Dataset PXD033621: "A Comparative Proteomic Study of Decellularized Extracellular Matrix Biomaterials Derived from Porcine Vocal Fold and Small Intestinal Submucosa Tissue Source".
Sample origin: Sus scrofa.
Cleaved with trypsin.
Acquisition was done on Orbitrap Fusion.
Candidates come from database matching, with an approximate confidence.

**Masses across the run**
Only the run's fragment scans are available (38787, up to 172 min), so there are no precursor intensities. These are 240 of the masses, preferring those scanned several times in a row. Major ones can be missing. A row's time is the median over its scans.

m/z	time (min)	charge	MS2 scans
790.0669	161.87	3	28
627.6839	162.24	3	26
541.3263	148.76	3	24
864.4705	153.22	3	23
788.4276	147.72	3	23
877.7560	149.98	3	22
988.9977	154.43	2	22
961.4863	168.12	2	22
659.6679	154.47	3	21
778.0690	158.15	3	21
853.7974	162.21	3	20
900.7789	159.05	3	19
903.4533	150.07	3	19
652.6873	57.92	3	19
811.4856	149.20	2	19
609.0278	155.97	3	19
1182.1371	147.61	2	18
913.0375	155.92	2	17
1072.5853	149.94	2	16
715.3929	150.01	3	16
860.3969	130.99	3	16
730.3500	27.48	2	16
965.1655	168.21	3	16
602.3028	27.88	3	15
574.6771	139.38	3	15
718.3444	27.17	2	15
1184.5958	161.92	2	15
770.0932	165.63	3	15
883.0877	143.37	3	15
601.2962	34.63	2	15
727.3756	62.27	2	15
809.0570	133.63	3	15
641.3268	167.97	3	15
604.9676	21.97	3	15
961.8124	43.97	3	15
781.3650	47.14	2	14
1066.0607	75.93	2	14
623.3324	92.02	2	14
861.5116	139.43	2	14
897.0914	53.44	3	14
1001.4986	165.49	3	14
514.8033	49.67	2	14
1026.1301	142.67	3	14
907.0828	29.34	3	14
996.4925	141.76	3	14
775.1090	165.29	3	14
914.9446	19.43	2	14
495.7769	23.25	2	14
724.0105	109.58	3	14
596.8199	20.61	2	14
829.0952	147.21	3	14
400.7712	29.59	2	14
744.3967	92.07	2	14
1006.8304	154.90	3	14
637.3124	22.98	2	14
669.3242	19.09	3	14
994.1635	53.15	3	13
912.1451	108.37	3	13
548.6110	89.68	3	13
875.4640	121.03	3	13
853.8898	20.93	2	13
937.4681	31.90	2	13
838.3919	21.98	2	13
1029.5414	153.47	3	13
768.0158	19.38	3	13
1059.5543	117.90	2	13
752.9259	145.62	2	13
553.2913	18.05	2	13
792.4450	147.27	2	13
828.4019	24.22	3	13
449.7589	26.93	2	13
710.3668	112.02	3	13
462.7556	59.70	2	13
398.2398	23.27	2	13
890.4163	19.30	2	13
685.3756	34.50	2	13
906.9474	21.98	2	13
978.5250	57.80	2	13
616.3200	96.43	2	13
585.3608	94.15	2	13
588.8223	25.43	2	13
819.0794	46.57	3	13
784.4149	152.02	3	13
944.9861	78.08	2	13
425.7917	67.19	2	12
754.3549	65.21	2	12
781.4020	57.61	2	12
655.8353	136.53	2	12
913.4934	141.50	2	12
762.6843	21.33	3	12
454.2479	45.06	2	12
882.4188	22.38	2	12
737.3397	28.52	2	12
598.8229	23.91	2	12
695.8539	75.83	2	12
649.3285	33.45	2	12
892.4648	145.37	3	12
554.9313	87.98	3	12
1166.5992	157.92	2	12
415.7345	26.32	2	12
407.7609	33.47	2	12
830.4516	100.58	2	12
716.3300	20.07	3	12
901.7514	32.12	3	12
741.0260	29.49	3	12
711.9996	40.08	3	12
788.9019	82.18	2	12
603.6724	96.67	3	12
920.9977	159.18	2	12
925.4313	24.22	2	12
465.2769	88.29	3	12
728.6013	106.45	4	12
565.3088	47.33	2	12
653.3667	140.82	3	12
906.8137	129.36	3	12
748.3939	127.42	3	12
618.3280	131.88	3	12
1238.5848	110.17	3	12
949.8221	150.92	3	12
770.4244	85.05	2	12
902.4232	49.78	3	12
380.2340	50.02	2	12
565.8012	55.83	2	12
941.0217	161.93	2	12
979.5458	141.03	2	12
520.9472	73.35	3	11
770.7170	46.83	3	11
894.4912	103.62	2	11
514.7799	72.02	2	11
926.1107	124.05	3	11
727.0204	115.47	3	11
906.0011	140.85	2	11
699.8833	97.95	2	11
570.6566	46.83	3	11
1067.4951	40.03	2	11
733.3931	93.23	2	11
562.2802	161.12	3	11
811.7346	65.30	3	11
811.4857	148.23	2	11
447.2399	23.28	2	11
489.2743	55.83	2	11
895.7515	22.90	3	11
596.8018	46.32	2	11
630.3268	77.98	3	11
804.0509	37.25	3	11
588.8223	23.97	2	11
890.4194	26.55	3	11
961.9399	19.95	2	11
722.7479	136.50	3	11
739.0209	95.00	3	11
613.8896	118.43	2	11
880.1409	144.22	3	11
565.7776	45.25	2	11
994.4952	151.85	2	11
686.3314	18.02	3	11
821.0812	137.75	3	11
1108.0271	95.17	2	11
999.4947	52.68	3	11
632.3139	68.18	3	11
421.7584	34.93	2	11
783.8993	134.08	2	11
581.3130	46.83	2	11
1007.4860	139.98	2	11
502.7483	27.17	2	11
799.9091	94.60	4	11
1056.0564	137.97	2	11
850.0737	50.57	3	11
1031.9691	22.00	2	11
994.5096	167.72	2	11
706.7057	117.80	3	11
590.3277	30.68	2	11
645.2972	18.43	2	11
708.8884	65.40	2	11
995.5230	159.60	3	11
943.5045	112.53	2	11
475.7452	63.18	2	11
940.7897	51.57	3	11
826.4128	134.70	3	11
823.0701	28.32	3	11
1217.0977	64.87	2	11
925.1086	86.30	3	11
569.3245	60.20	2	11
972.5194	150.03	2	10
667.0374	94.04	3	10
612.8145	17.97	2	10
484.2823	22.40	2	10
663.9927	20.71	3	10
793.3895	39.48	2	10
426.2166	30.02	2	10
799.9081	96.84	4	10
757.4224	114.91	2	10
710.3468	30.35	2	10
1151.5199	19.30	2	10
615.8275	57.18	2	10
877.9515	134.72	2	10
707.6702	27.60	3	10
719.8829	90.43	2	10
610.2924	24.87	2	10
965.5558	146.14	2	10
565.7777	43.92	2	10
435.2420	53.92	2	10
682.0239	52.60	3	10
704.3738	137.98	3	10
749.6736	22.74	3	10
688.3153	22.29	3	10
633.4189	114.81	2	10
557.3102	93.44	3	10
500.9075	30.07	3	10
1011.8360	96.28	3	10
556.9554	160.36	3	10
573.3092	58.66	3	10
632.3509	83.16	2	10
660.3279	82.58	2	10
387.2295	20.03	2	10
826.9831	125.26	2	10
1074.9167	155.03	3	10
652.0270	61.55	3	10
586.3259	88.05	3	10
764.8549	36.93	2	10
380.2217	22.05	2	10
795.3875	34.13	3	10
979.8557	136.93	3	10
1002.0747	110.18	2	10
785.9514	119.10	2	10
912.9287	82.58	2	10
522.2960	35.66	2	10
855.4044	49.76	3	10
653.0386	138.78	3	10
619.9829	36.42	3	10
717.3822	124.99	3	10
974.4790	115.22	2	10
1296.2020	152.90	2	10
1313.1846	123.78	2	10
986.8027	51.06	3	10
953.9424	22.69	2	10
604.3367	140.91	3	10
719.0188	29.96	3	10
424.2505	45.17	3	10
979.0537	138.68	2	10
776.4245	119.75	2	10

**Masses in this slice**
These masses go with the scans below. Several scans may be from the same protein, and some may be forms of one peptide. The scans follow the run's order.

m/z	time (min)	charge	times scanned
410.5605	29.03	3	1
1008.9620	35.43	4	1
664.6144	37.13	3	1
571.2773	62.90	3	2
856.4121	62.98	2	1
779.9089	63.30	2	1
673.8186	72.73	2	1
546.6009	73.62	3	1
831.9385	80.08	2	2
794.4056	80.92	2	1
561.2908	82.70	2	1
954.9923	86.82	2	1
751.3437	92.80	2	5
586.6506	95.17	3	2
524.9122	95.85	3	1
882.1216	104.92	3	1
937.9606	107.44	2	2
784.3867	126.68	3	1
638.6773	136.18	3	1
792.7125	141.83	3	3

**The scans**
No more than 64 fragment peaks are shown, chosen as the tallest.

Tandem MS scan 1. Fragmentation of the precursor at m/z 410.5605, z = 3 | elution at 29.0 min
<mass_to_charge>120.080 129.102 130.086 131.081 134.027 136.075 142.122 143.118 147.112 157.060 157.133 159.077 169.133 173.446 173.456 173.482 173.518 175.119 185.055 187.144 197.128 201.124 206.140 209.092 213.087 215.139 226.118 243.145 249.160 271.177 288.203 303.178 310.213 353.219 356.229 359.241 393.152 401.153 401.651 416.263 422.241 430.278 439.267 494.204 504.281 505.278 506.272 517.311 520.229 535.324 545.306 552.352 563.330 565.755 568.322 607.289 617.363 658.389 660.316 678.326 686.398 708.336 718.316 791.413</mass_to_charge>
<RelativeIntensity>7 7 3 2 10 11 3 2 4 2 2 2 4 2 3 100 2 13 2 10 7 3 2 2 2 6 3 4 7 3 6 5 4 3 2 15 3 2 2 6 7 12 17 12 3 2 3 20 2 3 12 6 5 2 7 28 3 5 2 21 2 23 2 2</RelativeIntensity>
Shortlist: {"NKPVIC(cm)SAAIR": "firm"}
From: a variant or close relative of Calcium-activated chloride channel regulator 1 (CLCA1, Q9TUB5)
Labelled peaks: 175.119: y1+ | 226.118: b2-NH3+ | 243.145: b2+ | 271.177: y2-NH3+ | 288.203: y2+ | 310.213: internal PVI | 359.241: y3+ | 422.241: b4-NH3+ | 430.278: y4+ | 439.267: b4+ | 517.311: y5+ | 535.324: b5-NH3+ | 552.352: b5+ | 660.316: y6-H2O+ | 678.326: y6+ | 791.413: y7+

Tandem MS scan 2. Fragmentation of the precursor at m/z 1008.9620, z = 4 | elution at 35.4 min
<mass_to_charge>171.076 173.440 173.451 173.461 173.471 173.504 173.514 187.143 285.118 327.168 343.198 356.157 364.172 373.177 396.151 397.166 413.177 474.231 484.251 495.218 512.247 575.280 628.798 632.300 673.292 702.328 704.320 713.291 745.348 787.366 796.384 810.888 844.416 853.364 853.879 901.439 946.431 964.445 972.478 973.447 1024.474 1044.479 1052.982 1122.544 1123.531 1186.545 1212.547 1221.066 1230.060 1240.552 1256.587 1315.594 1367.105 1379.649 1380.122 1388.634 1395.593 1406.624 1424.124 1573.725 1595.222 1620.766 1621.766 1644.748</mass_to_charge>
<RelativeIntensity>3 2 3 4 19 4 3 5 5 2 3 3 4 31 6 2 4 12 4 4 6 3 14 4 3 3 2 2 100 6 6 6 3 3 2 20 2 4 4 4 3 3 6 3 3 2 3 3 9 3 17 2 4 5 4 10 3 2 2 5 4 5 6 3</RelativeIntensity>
Shortlist: none found

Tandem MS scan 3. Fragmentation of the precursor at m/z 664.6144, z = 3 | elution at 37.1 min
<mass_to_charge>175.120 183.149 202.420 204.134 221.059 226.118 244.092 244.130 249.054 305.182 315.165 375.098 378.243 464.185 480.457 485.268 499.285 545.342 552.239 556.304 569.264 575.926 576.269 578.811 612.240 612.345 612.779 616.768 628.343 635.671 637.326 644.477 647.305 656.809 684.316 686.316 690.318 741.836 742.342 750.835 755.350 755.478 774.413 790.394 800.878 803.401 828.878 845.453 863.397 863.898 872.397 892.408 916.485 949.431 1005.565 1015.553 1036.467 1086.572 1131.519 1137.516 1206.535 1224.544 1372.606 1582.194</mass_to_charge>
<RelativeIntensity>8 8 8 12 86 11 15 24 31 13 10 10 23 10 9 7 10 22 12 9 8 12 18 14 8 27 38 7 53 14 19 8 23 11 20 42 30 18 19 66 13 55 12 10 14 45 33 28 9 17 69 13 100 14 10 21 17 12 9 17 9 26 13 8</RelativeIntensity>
Shortlist: {"SC(cm)SGVEFSTSGHAYTDTGK": "firm"}
From: Non-selective voltage-gated ion channel VDAC3 (VDAC3, Q29380)
Labelled peaks: 204.134: y2+ | 221.059: a2+ | 249.054: b2+ | 305.182: y3+ | 375.098: b4-H2O+ | 569.264: y11++ | 612.779: y12++ | 684.316: y6+ | 686.316: y13++ | 741.836: y14-H2O++ | 742.342: y14-H2O++ 13C | 750.835: y14++ | 755.350: y7+ | 828.878: y16++ | 863.397: y17-H2O++ | 863.898: y17-H2O++ 13C | 872.397: y17++ | 892.408: y8+ | 949.431: y9+ | 1036.467: y10+ | 1137.516: y11+ | 1206.535: y12-H2O+ | 1224.544: y12+
Probably mixed in: TAAAVAAQSGVLDR, 2+, precursor 665.36. Ions: 175.120: y1+ | 244.130: b3+ | 315.165: b4+ | 774.413: y7+ | 845.453: y8+ | 916.485: y9+ | 1015.553: y10+

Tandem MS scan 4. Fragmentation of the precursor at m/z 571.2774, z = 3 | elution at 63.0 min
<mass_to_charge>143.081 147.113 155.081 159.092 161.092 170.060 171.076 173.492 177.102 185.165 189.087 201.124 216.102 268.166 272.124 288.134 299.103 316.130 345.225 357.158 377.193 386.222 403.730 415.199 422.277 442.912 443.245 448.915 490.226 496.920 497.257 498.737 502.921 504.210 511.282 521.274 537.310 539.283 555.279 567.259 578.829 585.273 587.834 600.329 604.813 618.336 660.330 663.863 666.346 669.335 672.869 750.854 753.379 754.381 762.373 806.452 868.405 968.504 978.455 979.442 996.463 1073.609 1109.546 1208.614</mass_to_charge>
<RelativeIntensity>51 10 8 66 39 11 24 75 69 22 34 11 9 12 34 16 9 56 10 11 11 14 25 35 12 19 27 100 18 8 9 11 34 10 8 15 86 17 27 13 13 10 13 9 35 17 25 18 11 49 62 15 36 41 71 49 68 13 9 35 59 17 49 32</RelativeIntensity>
Shortlist: {"STWEVIQDSEDFKK": "firm"}
From: Calcium-activated chloride channel regulator 1 (CLCA1, Q9TUB5)
Labelled peaks: 147.113: y1+ | 159.092: imm W | 161.092: a2+ | 171.076: b2-H2O+ | 189.087: b2+ | 288.134: internal TW | 316.130: internal WE | 357.158: b3-H2O+ | 377.193: y6++ | 415.199: internal WEV | 422.277: y3+ | 490.226: y8-NH3++ | 498.737: y8++ | 504.210: b4+ | 537.310: y4+ | 555.279: y9++ | 585.273: b5-H2O+ | 604.813: y10++ | 660.330: y11-H2O++ | 666.346: y5+ | 669.335: y11++ | 753.379: y6+ | 762.373: y12++ | 868.405: y7+ | 978.455: y8-H2O+ | 979.442: y8-NH3+ | 996.463: y8+ | 1109.546: y9+ | 1208.614: y10+

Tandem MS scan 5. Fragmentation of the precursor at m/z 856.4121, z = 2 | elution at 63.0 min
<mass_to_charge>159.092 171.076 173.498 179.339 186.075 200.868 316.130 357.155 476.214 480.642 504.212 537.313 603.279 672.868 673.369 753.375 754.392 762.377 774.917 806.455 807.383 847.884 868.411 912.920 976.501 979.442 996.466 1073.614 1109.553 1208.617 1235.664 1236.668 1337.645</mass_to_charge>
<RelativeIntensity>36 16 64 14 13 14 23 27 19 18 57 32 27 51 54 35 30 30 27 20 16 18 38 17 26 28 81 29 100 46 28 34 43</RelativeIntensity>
Same neutral mass as scan 4, at another charge and at about the same time. The peaks in common include that scan's b4+, y4+, y6+, y7+, y8+, y9+, y10+ and y12++.
Shortlist: {"STWEVIQDSEDFKK": "firm"}
From: Calcium-activated chloride channel regulator 1 (CLCA1, Q9TUB5)
Labelled peaks: 159.092: imm W | 171.076: b2-H2O+ | 316.130: internal WE | 357.155: b3-H2O+ | 476.214: a4+ | 504.212: b4+ | 537.313: y4+ | 603.279: b5+ | 753.375: y6+ | 762.377: y12++ | 868.411: y7+ | 979.442: y8-NH3+ | 996.466: y8+ | 1109.553: y9+ | 1208.617: y10+ | 1337.645: y11+

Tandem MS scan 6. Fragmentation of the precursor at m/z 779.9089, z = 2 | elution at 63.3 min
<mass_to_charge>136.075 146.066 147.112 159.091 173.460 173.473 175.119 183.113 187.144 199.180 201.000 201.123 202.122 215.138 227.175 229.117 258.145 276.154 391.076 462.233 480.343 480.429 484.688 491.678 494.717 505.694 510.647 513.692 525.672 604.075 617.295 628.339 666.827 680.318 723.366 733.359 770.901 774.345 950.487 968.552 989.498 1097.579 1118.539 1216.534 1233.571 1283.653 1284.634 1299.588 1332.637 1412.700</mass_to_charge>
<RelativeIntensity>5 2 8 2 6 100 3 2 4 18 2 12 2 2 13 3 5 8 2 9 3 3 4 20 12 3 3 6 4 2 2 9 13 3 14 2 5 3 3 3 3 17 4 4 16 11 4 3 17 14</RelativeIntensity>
Shortlist: {"ILVDEERLEWEK": "firm"}
From: Alpha-1,4 glucan phosphorylase (A0A8D0SYG6)
Labelled peaks: 147.112: y1+ | 159.091: imm W | 199.180: a2+ | 227.175: b2+ | 258.145: y2-H2O+ | 276.154: y2+ | 462.233: y3+ | 617.295: y9++ | 666.827: y10++ | 723.366: y11++ | 770.901: parent-H2O++ | 989.498: y7+ | 1097.579: b9+ | 1118.539: y8+ | 1216.534: y9-NH3+ | 1233.571: y9+ | 1283.653: b10+ | 1332.637: y10+ | 1412.700: b11+

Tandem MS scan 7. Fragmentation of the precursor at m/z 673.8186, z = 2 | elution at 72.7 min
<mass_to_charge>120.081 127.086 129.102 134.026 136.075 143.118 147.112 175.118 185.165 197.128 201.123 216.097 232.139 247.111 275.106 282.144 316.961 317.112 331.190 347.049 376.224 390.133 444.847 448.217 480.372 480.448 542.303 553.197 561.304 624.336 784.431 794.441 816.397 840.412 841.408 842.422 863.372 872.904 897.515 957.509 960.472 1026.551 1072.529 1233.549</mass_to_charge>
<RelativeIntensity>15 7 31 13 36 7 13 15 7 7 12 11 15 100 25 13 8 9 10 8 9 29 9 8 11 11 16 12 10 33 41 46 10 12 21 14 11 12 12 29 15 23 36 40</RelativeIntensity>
Shortlist: {"IC(cm)DYGLTFTQK": "firm"}
From: a variant or close relative of Non-selective voltage-gated ion channel VDAC3 (VDAC3, Q29380)
Labelled peaks: 120.081: imm F | 129.102: y1-H2O+ | 136.075: imm Y | 147.112: y1+ | 247.111: a2+ | 275.106: b2+ | 376.224: y3+ | 390.133: b3+ | 553.197: b4+ | 624.336: y5+ | 794.441: y7+ | 957.509: y8+ | 1072.529: y9+ | 1233.549: y10+

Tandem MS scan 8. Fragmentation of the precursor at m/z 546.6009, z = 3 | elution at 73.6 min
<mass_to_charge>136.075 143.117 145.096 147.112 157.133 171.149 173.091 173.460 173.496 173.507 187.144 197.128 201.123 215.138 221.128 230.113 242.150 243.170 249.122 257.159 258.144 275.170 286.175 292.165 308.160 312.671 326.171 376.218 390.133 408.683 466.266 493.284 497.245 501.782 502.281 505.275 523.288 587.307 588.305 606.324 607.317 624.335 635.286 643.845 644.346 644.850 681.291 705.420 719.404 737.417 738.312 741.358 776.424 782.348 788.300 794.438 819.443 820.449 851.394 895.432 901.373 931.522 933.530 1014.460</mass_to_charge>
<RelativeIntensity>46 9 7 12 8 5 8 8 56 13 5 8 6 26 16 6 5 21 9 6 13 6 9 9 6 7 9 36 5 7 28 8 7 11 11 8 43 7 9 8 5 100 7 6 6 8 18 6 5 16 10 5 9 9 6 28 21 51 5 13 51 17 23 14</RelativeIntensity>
Compared with scan 7, the neutral mass is about 291.16 Da heavier. Shared peaks include scan 7's y1+, y3+, y5+ and y7+. Moved by the same mass: scan 7's b3+ to 681.291 (b5+ here).
Shortlist: {"YKIC(cm)DYGLTFTQK": "firm"}
From: a variant or close relative of Non-selective voltage-gated ion channel VDAC3 (VDAC3, Q29380)
Labelled peaks: 136.075: imm Y | 147.112: y1+ | 187.144: internal LT-CO | 197.128: internal LT-H2O | 215.138: internal LT | 221.128: internal TF-CO | 230.113: internal TQ | 249.122: internal TF | 257.159: y2-H2O+ | 258.144: y2-NH3+ | 275.170: y2+ | 292.165: b2+ | 312.671: y5++ | 376.218: y3+ | 390.133: internal IC(cm)D | 505.275: y4-H2O+ | 523.288: y4+ | 606.324: y5-H2O+ | 624.335: y5+ | 681.291: b5+ | 719.404: y6-H2O+ | 737.417: y6+ | 776.424: y7-H2O+ | 794.438: y7+ | 901.373: b7+ | 1014.460: b8+

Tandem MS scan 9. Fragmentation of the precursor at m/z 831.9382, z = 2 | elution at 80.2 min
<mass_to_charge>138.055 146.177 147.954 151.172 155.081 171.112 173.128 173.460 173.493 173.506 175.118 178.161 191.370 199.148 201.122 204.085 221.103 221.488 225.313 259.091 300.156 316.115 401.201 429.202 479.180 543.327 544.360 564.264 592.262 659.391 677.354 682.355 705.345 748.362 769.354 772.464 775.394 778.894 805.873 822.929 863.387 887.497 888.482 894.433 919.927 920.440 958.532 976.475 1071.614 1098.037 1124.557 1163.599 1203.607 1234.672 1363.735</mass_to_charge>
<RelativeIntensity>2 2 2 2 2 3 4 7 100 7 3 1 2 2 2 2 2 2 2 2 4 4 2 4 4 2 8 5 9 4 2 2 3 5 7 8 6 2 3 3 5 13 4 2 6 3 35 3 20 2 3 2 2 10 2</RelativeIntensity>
Shortlist: {"IGEEYIADLDQLRK": "firm"}
From: Alpha-1,4 glucan phosphorylase (A0A8D0SYG6)
Labelled peaks: 171.112: b2+ | 300.156: b3+ | 316.115: internal GEE | 401.201: a4+ | 429.202: b4+ | 479.180: internal GEEY | 544.360: y4+ | 564.264: a5+ | 592.262: b5+ | 659.391: y5+ | 677.354: a6+ | 682.355: y11++ | 705.345: b6+ | 772.464: y6+ | 775.394: y13++ | 822.929: parent-H2O++ | 887.497: y7+ | 958.532: y8+ | 1071.614: y9+ | 1234.672: y10+ | 1363.735: y11+

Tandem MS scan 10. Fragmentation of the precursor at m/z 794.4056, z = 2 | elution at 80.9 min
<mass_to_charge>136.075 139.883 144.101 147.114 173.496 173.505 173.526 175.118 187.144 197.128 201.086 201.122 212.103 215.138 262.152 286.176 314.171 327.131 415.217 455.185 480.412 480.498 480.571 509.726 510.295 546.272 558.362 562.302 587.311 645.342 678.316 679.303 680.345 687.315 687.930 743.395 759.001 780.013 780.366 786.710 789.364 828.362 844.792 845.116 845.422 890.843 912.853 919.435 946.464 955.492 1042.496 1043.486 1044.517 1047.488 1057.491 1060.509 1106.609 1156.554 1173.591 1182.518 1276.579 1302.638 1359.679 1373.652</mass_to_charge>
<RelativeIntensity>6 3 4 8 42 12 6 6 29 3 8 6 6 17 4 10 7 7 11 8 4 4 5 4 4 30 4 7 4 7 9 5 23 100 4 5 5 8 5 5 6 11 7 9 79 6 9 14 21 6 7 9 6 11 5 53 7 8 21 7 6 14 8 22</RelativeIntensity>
Shortlist: {"TLAELNTPGELC(cm)IR": "firm"}
From: Medium-chain acyl-CoA ligase ACSF2, mitochondrial (ACSF2, A0A8D1GYE4)
Labelled peaks: 175.118: y1+ | 187.144: a2+ | 197.128: b2-H2O+ | 201.086: internal AE | 215.138: b2+ | 286.176: b3+ | 314.171: internal LAE | 415.217: b4+ | 510.295: b5-H2O+ | 562.302: y4+ | 587.311: y10++ | 743.395: b7+ | 845.422: y7+ | 946.464: y8+ | 1042.496: y9-H2O+ | 1043.486: y9-NH3+ | 1060.509: y9+ | 1156.554: y10-NH3+ | 1173.591: y10+ | 1302.638: y11+ | 1373.652: y12+

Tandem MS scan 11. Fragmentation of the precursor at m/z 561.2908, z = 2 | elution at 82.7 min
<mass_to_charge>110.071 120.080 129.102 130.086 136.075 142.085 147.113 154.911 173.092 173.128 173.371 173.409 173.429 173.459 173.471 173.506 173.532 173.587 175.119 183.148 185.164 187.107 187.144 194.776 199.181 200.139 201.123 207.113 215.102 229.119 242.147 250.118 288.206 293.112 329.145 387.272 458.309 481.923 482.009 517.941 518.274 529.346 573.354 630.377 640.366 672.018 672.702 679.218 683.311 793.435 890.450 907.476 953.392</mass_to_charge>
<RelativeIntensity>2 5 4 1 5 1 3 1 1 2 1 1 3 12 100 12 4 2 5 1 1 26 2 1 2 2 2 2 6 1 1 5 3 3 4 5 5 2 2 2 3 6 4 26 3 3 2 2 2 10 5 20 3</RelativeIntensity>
Shortlist: {"DVNYGWVIR": "firm"}
From: Cytochrome b (MT-CYB, P24964)
Labelled peaks: 136.075: imm Y | 175.119: y1+ | 187.107: a2+ | 215.102: b2+ | 288.206: y2+ | 329.145: b3+ | 387.272: y3+ | 573.354: y4+ | 630.377: y5+ | 793.435: y6+ | 890.450: y7-NH3+ | 907.476: y7+

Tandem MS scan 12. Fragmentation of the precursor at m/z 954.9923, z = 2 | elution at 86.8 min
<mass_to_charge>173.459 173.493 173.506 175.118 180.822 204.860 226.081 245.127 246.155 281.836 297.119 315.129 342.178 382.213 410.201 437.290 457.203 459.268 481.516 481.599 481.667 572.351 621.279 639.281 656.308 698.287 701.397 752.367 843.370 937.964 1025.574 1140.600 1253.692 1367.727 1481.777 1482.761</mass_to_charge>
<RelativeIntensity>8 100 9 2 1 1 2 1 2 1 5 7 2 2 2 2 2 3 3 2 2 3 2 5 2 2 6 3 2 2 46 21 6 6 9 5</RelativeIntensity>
Shortlist: {"ENALNNLDPNIELNVAR": "firm"}
From: Dystrobrevin alpha (DTNA, A0A8D0QKB7)
Labelled peaks: 175.118: y1+ | 226.081: b2-H2O+ | 246.155: y2+ | 297.119: b3-H2O+ | 315.129: b3+ | 342.178: internal LNN | 410.201: b4-H2O+ | 457.203: internal NNLD | 459.268: y4+ | 572.351: y5+ | 639.281: b6-NH3+ | 656.308: b6+ | 701.397: y6+ | 752.367: b7-NH3+ | 1025.574: y9+ | 1140.600: y10+ | 1253.692: y11+ | 1367.727: y12+ | 1481.777: y13+

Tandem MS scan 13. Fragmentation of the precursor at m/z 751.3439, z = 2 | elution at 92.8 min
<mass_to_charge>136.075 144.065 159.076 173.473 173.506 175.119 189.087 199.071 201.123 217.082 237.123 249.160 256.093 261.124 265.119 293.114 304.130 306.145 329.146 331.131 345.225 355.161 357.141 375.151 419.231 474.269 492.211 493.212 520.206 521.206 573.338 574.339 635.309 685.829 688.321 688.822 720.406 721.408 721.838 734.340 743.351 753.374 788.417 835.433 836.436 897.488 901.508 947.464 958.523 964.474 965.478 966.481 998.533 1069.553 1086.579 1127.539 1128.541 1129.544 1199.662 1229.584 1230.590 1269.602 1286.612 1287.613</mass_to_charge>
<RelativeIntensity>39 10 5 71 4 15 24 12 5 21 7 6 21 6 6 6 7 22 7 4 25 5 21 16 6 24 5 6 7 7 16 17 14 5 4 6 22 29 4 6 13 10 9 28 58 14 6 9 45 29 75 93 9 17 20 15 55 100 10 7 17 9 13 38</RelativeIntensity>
Shortlist: {"DTGTYEDFVEGLR": "firm"}
From: Myosin light chain 3 (CCDC12, A0A8D1Q231)
Labelled peaks: 136.075: imm Y | 175.119: y1+ | 189.087: a2+ | 199.071: b2-H2O+ | 217.082: b2+ | 256.093: b3-H2O+ | 345.225: y3+ | 357.141: b4-H2O+ | 375.151: b4+ | 474.269: y4+ | 520.206: b5-H2O+ | 573.338: y5+ | 720.406: y6+ | 835.433: y7+ | 964.474: y8+ | 1127.539: y9+

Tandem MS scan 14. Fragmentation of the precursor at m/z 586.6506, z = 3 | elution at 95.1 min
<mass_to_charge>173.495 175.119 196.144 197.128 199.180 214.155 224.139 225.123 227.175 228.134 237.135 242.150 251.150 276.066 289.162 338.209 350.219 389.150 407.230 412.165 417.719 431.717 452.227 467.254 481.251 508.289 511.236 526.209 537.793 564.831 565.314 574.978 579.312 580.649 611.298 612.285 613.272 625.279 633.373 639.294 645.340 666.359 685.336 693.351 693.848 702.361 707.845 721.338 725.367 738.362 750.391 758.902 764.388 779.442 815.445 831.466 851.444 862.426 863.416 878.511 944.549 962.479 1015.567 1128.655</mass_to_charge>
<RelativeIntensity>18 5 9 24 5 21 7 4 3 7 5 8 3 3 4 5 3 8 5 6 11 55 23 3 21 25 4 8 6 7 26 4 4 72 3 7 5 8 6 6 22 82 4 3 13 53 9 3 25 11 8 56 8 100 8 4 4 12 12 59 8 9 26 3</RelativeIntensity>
Shortlist: {"QLLNC(cm)LHVITLYNR": "firm"}
From: Alpha-1,4 glucan phosphorylase (A0A8D0SYG6)
Labelled peaks: 175.119: y1+ | 199.180: internal LL-CO | 214.155: a2+ | 224.139: b2-H2O+ | 225.123: b2-NH3+ | 227.175: internal LL | 228.134: internal LN | 237.135: internal HV | 242.150: b2+ | 251.150: internal LH | 276.066: internal NC(cm) | 289.162: y2+ | 338.209: b3-NH3+ | 350.219: internal LHV | 389.150: internal LNC(cm) | 412.165: internal C(cm)LH | 431.717: b7-H2O++ | 452.227: y3+ | 481.251: b8-H2O++ | 508.289: y8++ | 511.236: internal C(cm)LHV | 526.209: internal NC(cm)LH | 537.793: b9-H2O++ | 564.831: y9++ | 565.314: y4+ | 580.649: parent-H2O+++ | 612.285: b5-H2O+ | 613.272: b5-NH3+ | 645.340: y10++ | 666.359: y5+ | 693.351: y11-H2O++ | 693.848: y11-NH3++ | 702.361: y11++ | 725.367: b6-H2O+ | 750.391: y12-NH3++ | 758.902: y12++ | 779.442: y6+ | 815.445: y13++ | 862.426: b7-H2O+ | 863.416: b7-NH3+ | 878.511: y7+ | 962.479: b8-NH3+ | 1015.567: y8+ | 1128.655: y9+

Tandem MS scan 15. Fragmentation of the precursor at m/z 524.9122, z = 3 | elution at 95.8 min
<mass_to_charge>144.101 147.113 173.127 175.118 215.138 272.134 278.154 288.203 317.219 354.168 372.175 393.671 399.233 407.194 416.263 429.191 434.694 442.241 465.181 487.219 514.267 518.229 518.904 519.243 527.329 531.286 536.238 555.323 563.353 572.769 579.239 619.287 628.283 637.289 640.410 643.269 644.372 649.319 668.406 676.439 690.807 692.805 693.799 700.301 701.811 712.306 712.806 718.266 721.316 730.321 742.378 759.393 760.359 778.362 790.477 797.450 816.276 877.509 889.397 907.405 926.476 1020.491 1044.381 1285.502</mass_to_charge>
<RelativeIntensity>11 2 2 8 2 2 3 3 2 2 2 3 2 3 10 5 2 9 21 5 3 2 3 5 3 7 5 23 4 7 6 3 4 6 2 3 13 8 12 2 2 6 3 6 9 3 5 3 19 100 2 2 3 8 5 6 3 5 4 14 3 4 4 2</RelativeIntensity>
Shortlist: {"IGEEYIADLDQLR with a calcium ion in place of two protons (+37.947 Da); the site is not settled": "good"}
From: Alpha-1,4 glucan phosphorylase (A0A8D0SYG6)
Labelled peaks: 175.118: y1+ | 288.203: y2+ | 399.233: y3-NH3+ | 416.263: y3+ | 434.694: y7++ | 487.219: y12+++ | 514.267: y4-NH3+ | 518.904: parent-H2O+++ | 519.243: parent-H2O+++ 13C | 531.286: y4+ | 572.769: y9++ | 628.283: y10-H2O++ | 637.289: y10++ | 644.372: y5+ | 692.805: y11-H2O++ | 701.811: y11++ | 721.316: y12-H2O++ | 730.321: y12++

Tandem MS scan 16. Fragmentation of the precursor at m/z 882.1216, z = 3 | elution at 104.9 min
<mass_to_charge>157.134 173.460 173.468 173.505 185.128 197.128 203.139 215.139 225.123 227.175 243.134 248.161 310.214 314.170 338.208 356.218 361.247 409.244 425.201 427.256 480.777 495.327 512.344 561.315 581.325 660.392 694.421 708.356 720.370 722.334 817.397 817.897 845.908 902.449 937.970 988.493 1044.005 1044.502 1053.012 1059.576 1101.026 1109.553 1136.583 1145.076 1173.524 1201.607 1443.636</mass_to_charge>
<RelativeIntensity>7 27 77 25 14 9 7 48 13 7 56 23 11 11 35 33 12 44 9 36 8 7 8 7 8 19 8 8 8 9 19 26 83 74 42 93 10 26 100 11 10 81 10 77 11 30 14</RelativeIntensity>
Shortlist: {"ELLALETALGGQC(cm)LDRQDVAEITK": "firm"}
From: Telethonin (A0A8D0Q1X4)
Labelled peaks: 157.134: internal LA-CO | 185.128: internal LA | 215.139: a2+ | 225.123: b2-H2O+ | 227.175: internal LL | 243.134: b2+ | 248.161: y2+ | 314.170: internal ALE | 338.208: b3-H2O+ | 356.218: b3+ | 361.247: y3+ | 409.244: b4-H2O+ | 427.256: b4+ | 660.392: y6+ | 817.397: y14++ | 817.897: y14++ 13C | 845.908: y15++ | 902.449: y16++ | 937.970: y17++ | 988.493: y18++ | 1044.005: y19-H2O++ | 1044.502: y19-NH3++ | 1053.012: y19++ | 1059.576: y9+ | 1109.553: y20++ | 1145.076: y21++ | 1201.607: y22++

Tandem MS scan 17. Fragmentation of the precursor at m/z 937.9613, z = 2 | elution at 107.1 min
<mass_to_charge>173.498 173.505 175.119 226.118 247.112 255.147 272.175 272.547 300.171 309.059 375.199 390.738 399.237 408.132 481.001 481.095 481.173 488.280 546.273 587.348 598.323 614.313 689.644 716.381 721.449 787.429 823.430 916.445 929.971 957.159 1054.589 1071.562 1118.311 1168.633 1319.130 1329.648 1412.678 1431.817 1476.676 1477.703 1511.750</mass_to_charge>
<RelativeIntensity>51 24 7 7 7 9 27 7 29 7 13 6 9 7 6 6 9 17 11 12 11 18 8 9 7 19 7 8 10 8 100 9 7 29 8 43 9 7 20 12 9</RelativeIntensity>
Shortlist: {"WLVM(ox)C(cm)NPGLAEVIAER": "firm"}
From: Alpha-1,4 glucan phosphorylase (A0A8D0SYG6)
Labelled peaks: 175.119: y1+ | 247.112: internal VM(ox) | 272.175: a2+ | 300.171: b2+ | 309.059: internal M(ox)C(cm) | 375.199: y3+ | 399.237: b3+ | 488.280: y4+ | 546.273: b4+ | 587.348: y5+ | 716.381: y6+ | 787.429: y7+ | 1054.589: y10+ | 1168.633: y11+ | 1329.648: y12+ | 1412.678: y13-CH4SO+ | 1476.676: y13+ | 1511.750: y14-CH4SO+

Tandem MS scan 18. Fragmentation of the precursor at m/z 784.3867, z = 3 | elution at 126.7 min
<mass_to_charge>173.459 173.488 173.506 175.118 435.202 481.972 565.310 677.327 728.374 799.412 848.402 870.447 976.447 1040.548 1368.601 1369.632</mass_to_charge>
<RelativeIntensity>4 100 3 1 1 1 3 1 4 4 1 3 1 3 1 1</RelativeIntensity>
Shortlist: {"LAAC(cm)FLDSM(ox)ATLGLAAYGYGIR": "good"}
From: Alpha-1,4 glucan phosphorylase (A0A8D0SYG6)
Labelled peaks: 175.118: y1+ | 565.310: y5+ | 677.327: b6+ | 728.374: y6+ | 799.412: y7+ | 870.447: y8+ | 1040.548: y10+ | 1368.601: b13+

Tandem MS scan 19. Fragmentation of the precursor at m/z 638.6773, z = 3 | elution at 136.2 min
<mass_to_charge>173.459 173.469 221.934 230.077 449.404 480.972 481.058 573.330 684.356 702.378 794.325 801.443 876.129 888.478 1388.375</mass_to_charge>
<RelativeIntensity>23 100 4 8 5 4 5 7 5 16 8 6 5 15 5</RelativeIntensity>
Shortlist: {"DNLELVLTQSVEELGVR": "good"}
From: Large ribosomal subunit protein bL9m (MRPL9, A0A8D1GSG7)
Labelled peaks: 230.077: b2+ | 573.330: y5+ | 684.356: b6+ | 702.378: y6+ | 801.443: y7+ | 888.478: y8+

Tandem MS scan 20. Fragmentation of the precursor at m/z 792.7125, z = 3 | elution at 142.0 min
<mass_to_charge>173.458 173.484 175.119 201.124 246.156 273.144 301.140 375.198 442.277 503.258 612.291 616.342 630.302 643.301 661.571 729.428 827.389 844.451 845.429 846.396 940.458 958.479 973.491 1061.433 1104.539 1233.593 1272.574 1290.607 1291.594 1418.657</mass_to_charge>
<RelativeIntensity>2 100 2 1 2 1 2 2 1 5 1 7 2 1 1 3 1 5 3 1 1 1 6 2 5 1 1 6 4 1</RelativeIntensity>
Shortlist: no reliable match

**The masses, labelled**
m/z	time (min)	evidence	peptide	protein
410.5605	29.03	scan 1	NKPVIC(cm)SAAIR	a variant or close relative of CLCA1
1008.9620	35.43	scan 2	unknown	-
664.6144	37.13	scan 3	SC(cm)SGVEFSTSGHAYTDTGK	VDAC3
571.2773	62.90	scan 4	STWEVIQDSEDFKK	CLCA1
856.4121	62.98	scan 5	STWEVIQDSEDFKK	CLCA1
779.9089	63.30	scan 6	ILVDEERLEWEK	Alpha-1,4 glucan phosphorylase (A0A8D0SYG6)
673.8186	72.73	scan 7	IC(cm)DYGLTFTQK	a variant or close relative of VDAC3
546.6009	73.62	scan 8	YKIC(cm)DYGLTFTQK	a variant or close relative of VDAC3
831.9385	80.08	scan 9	IGEEYIADLDQLRK	Alpha-1,4 glucan phosphorylase (A0A8D0SYG6)
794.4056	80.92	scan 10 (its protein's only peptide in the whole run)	TLAELNTPGELC(cm)IR	ACSF2 (rests on one peptide)
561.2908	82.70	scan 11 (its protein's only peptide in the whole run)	DVNYGWVIR	MT-CYB (rests on one peptide)
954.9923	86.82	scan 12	ENALNNLDPNIELNVAR	DTNA
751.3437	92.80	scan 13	DTGTYEDFVEGLR	CCDC12
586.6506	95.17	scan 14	QLLNC(cm)LHVITLYNR	Alpha-1,4 glucan phosphorylase (A0A8D0SYG6)
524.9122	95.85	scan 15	IGEEYIADLDQLR + a calcium ion in place of two protons (+37.947 Da) (site open)	Alpha-1,4 glucan phosphorylase (A0A8D0SYG6)
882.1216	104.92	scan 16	ELLALETALGGQC(cm)LDRQDVAEITK	Telethonin (A0A8D0Q1X4)
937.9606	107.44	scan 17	WLVM(ox)C(cm)NPGLAEVIAER	Alpha-1,4 glucan phosphorylase (A0A8D0SYG6)
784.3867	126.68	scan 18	LAAC(cm)FLDSM(ox)ATLGLAAYGYGIR	Alpha-1,4 glucan phosphorylase (A0A8D0SYG6)
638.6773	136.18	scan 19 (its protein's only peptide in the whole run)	DNLELVLTQSVEELGVR	MRPL9 (rests on one peptide)
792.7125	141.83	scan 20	unknown	-

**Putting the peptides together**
- Scans 1, 4 and 5: 2 peptides of Calcium-activated chloride channel regulator 1 (CLCA1, Q9TUB5) or of its close relatives.
- Scans 3, 7 and 8: 3 peptides of Non-selective voltage-gated ion channel VDAC3 (VDAC3, Q29380) or of its close relatives.
- Scans 6, 9, 14, 15, 17 and 18: 6 peptides of Alpha-1,4 glucan phosphorylase (A0A8D0SYG6). These scans cover residues 146-167, 359-370, 498-527 and 583-596 of its 848 residues.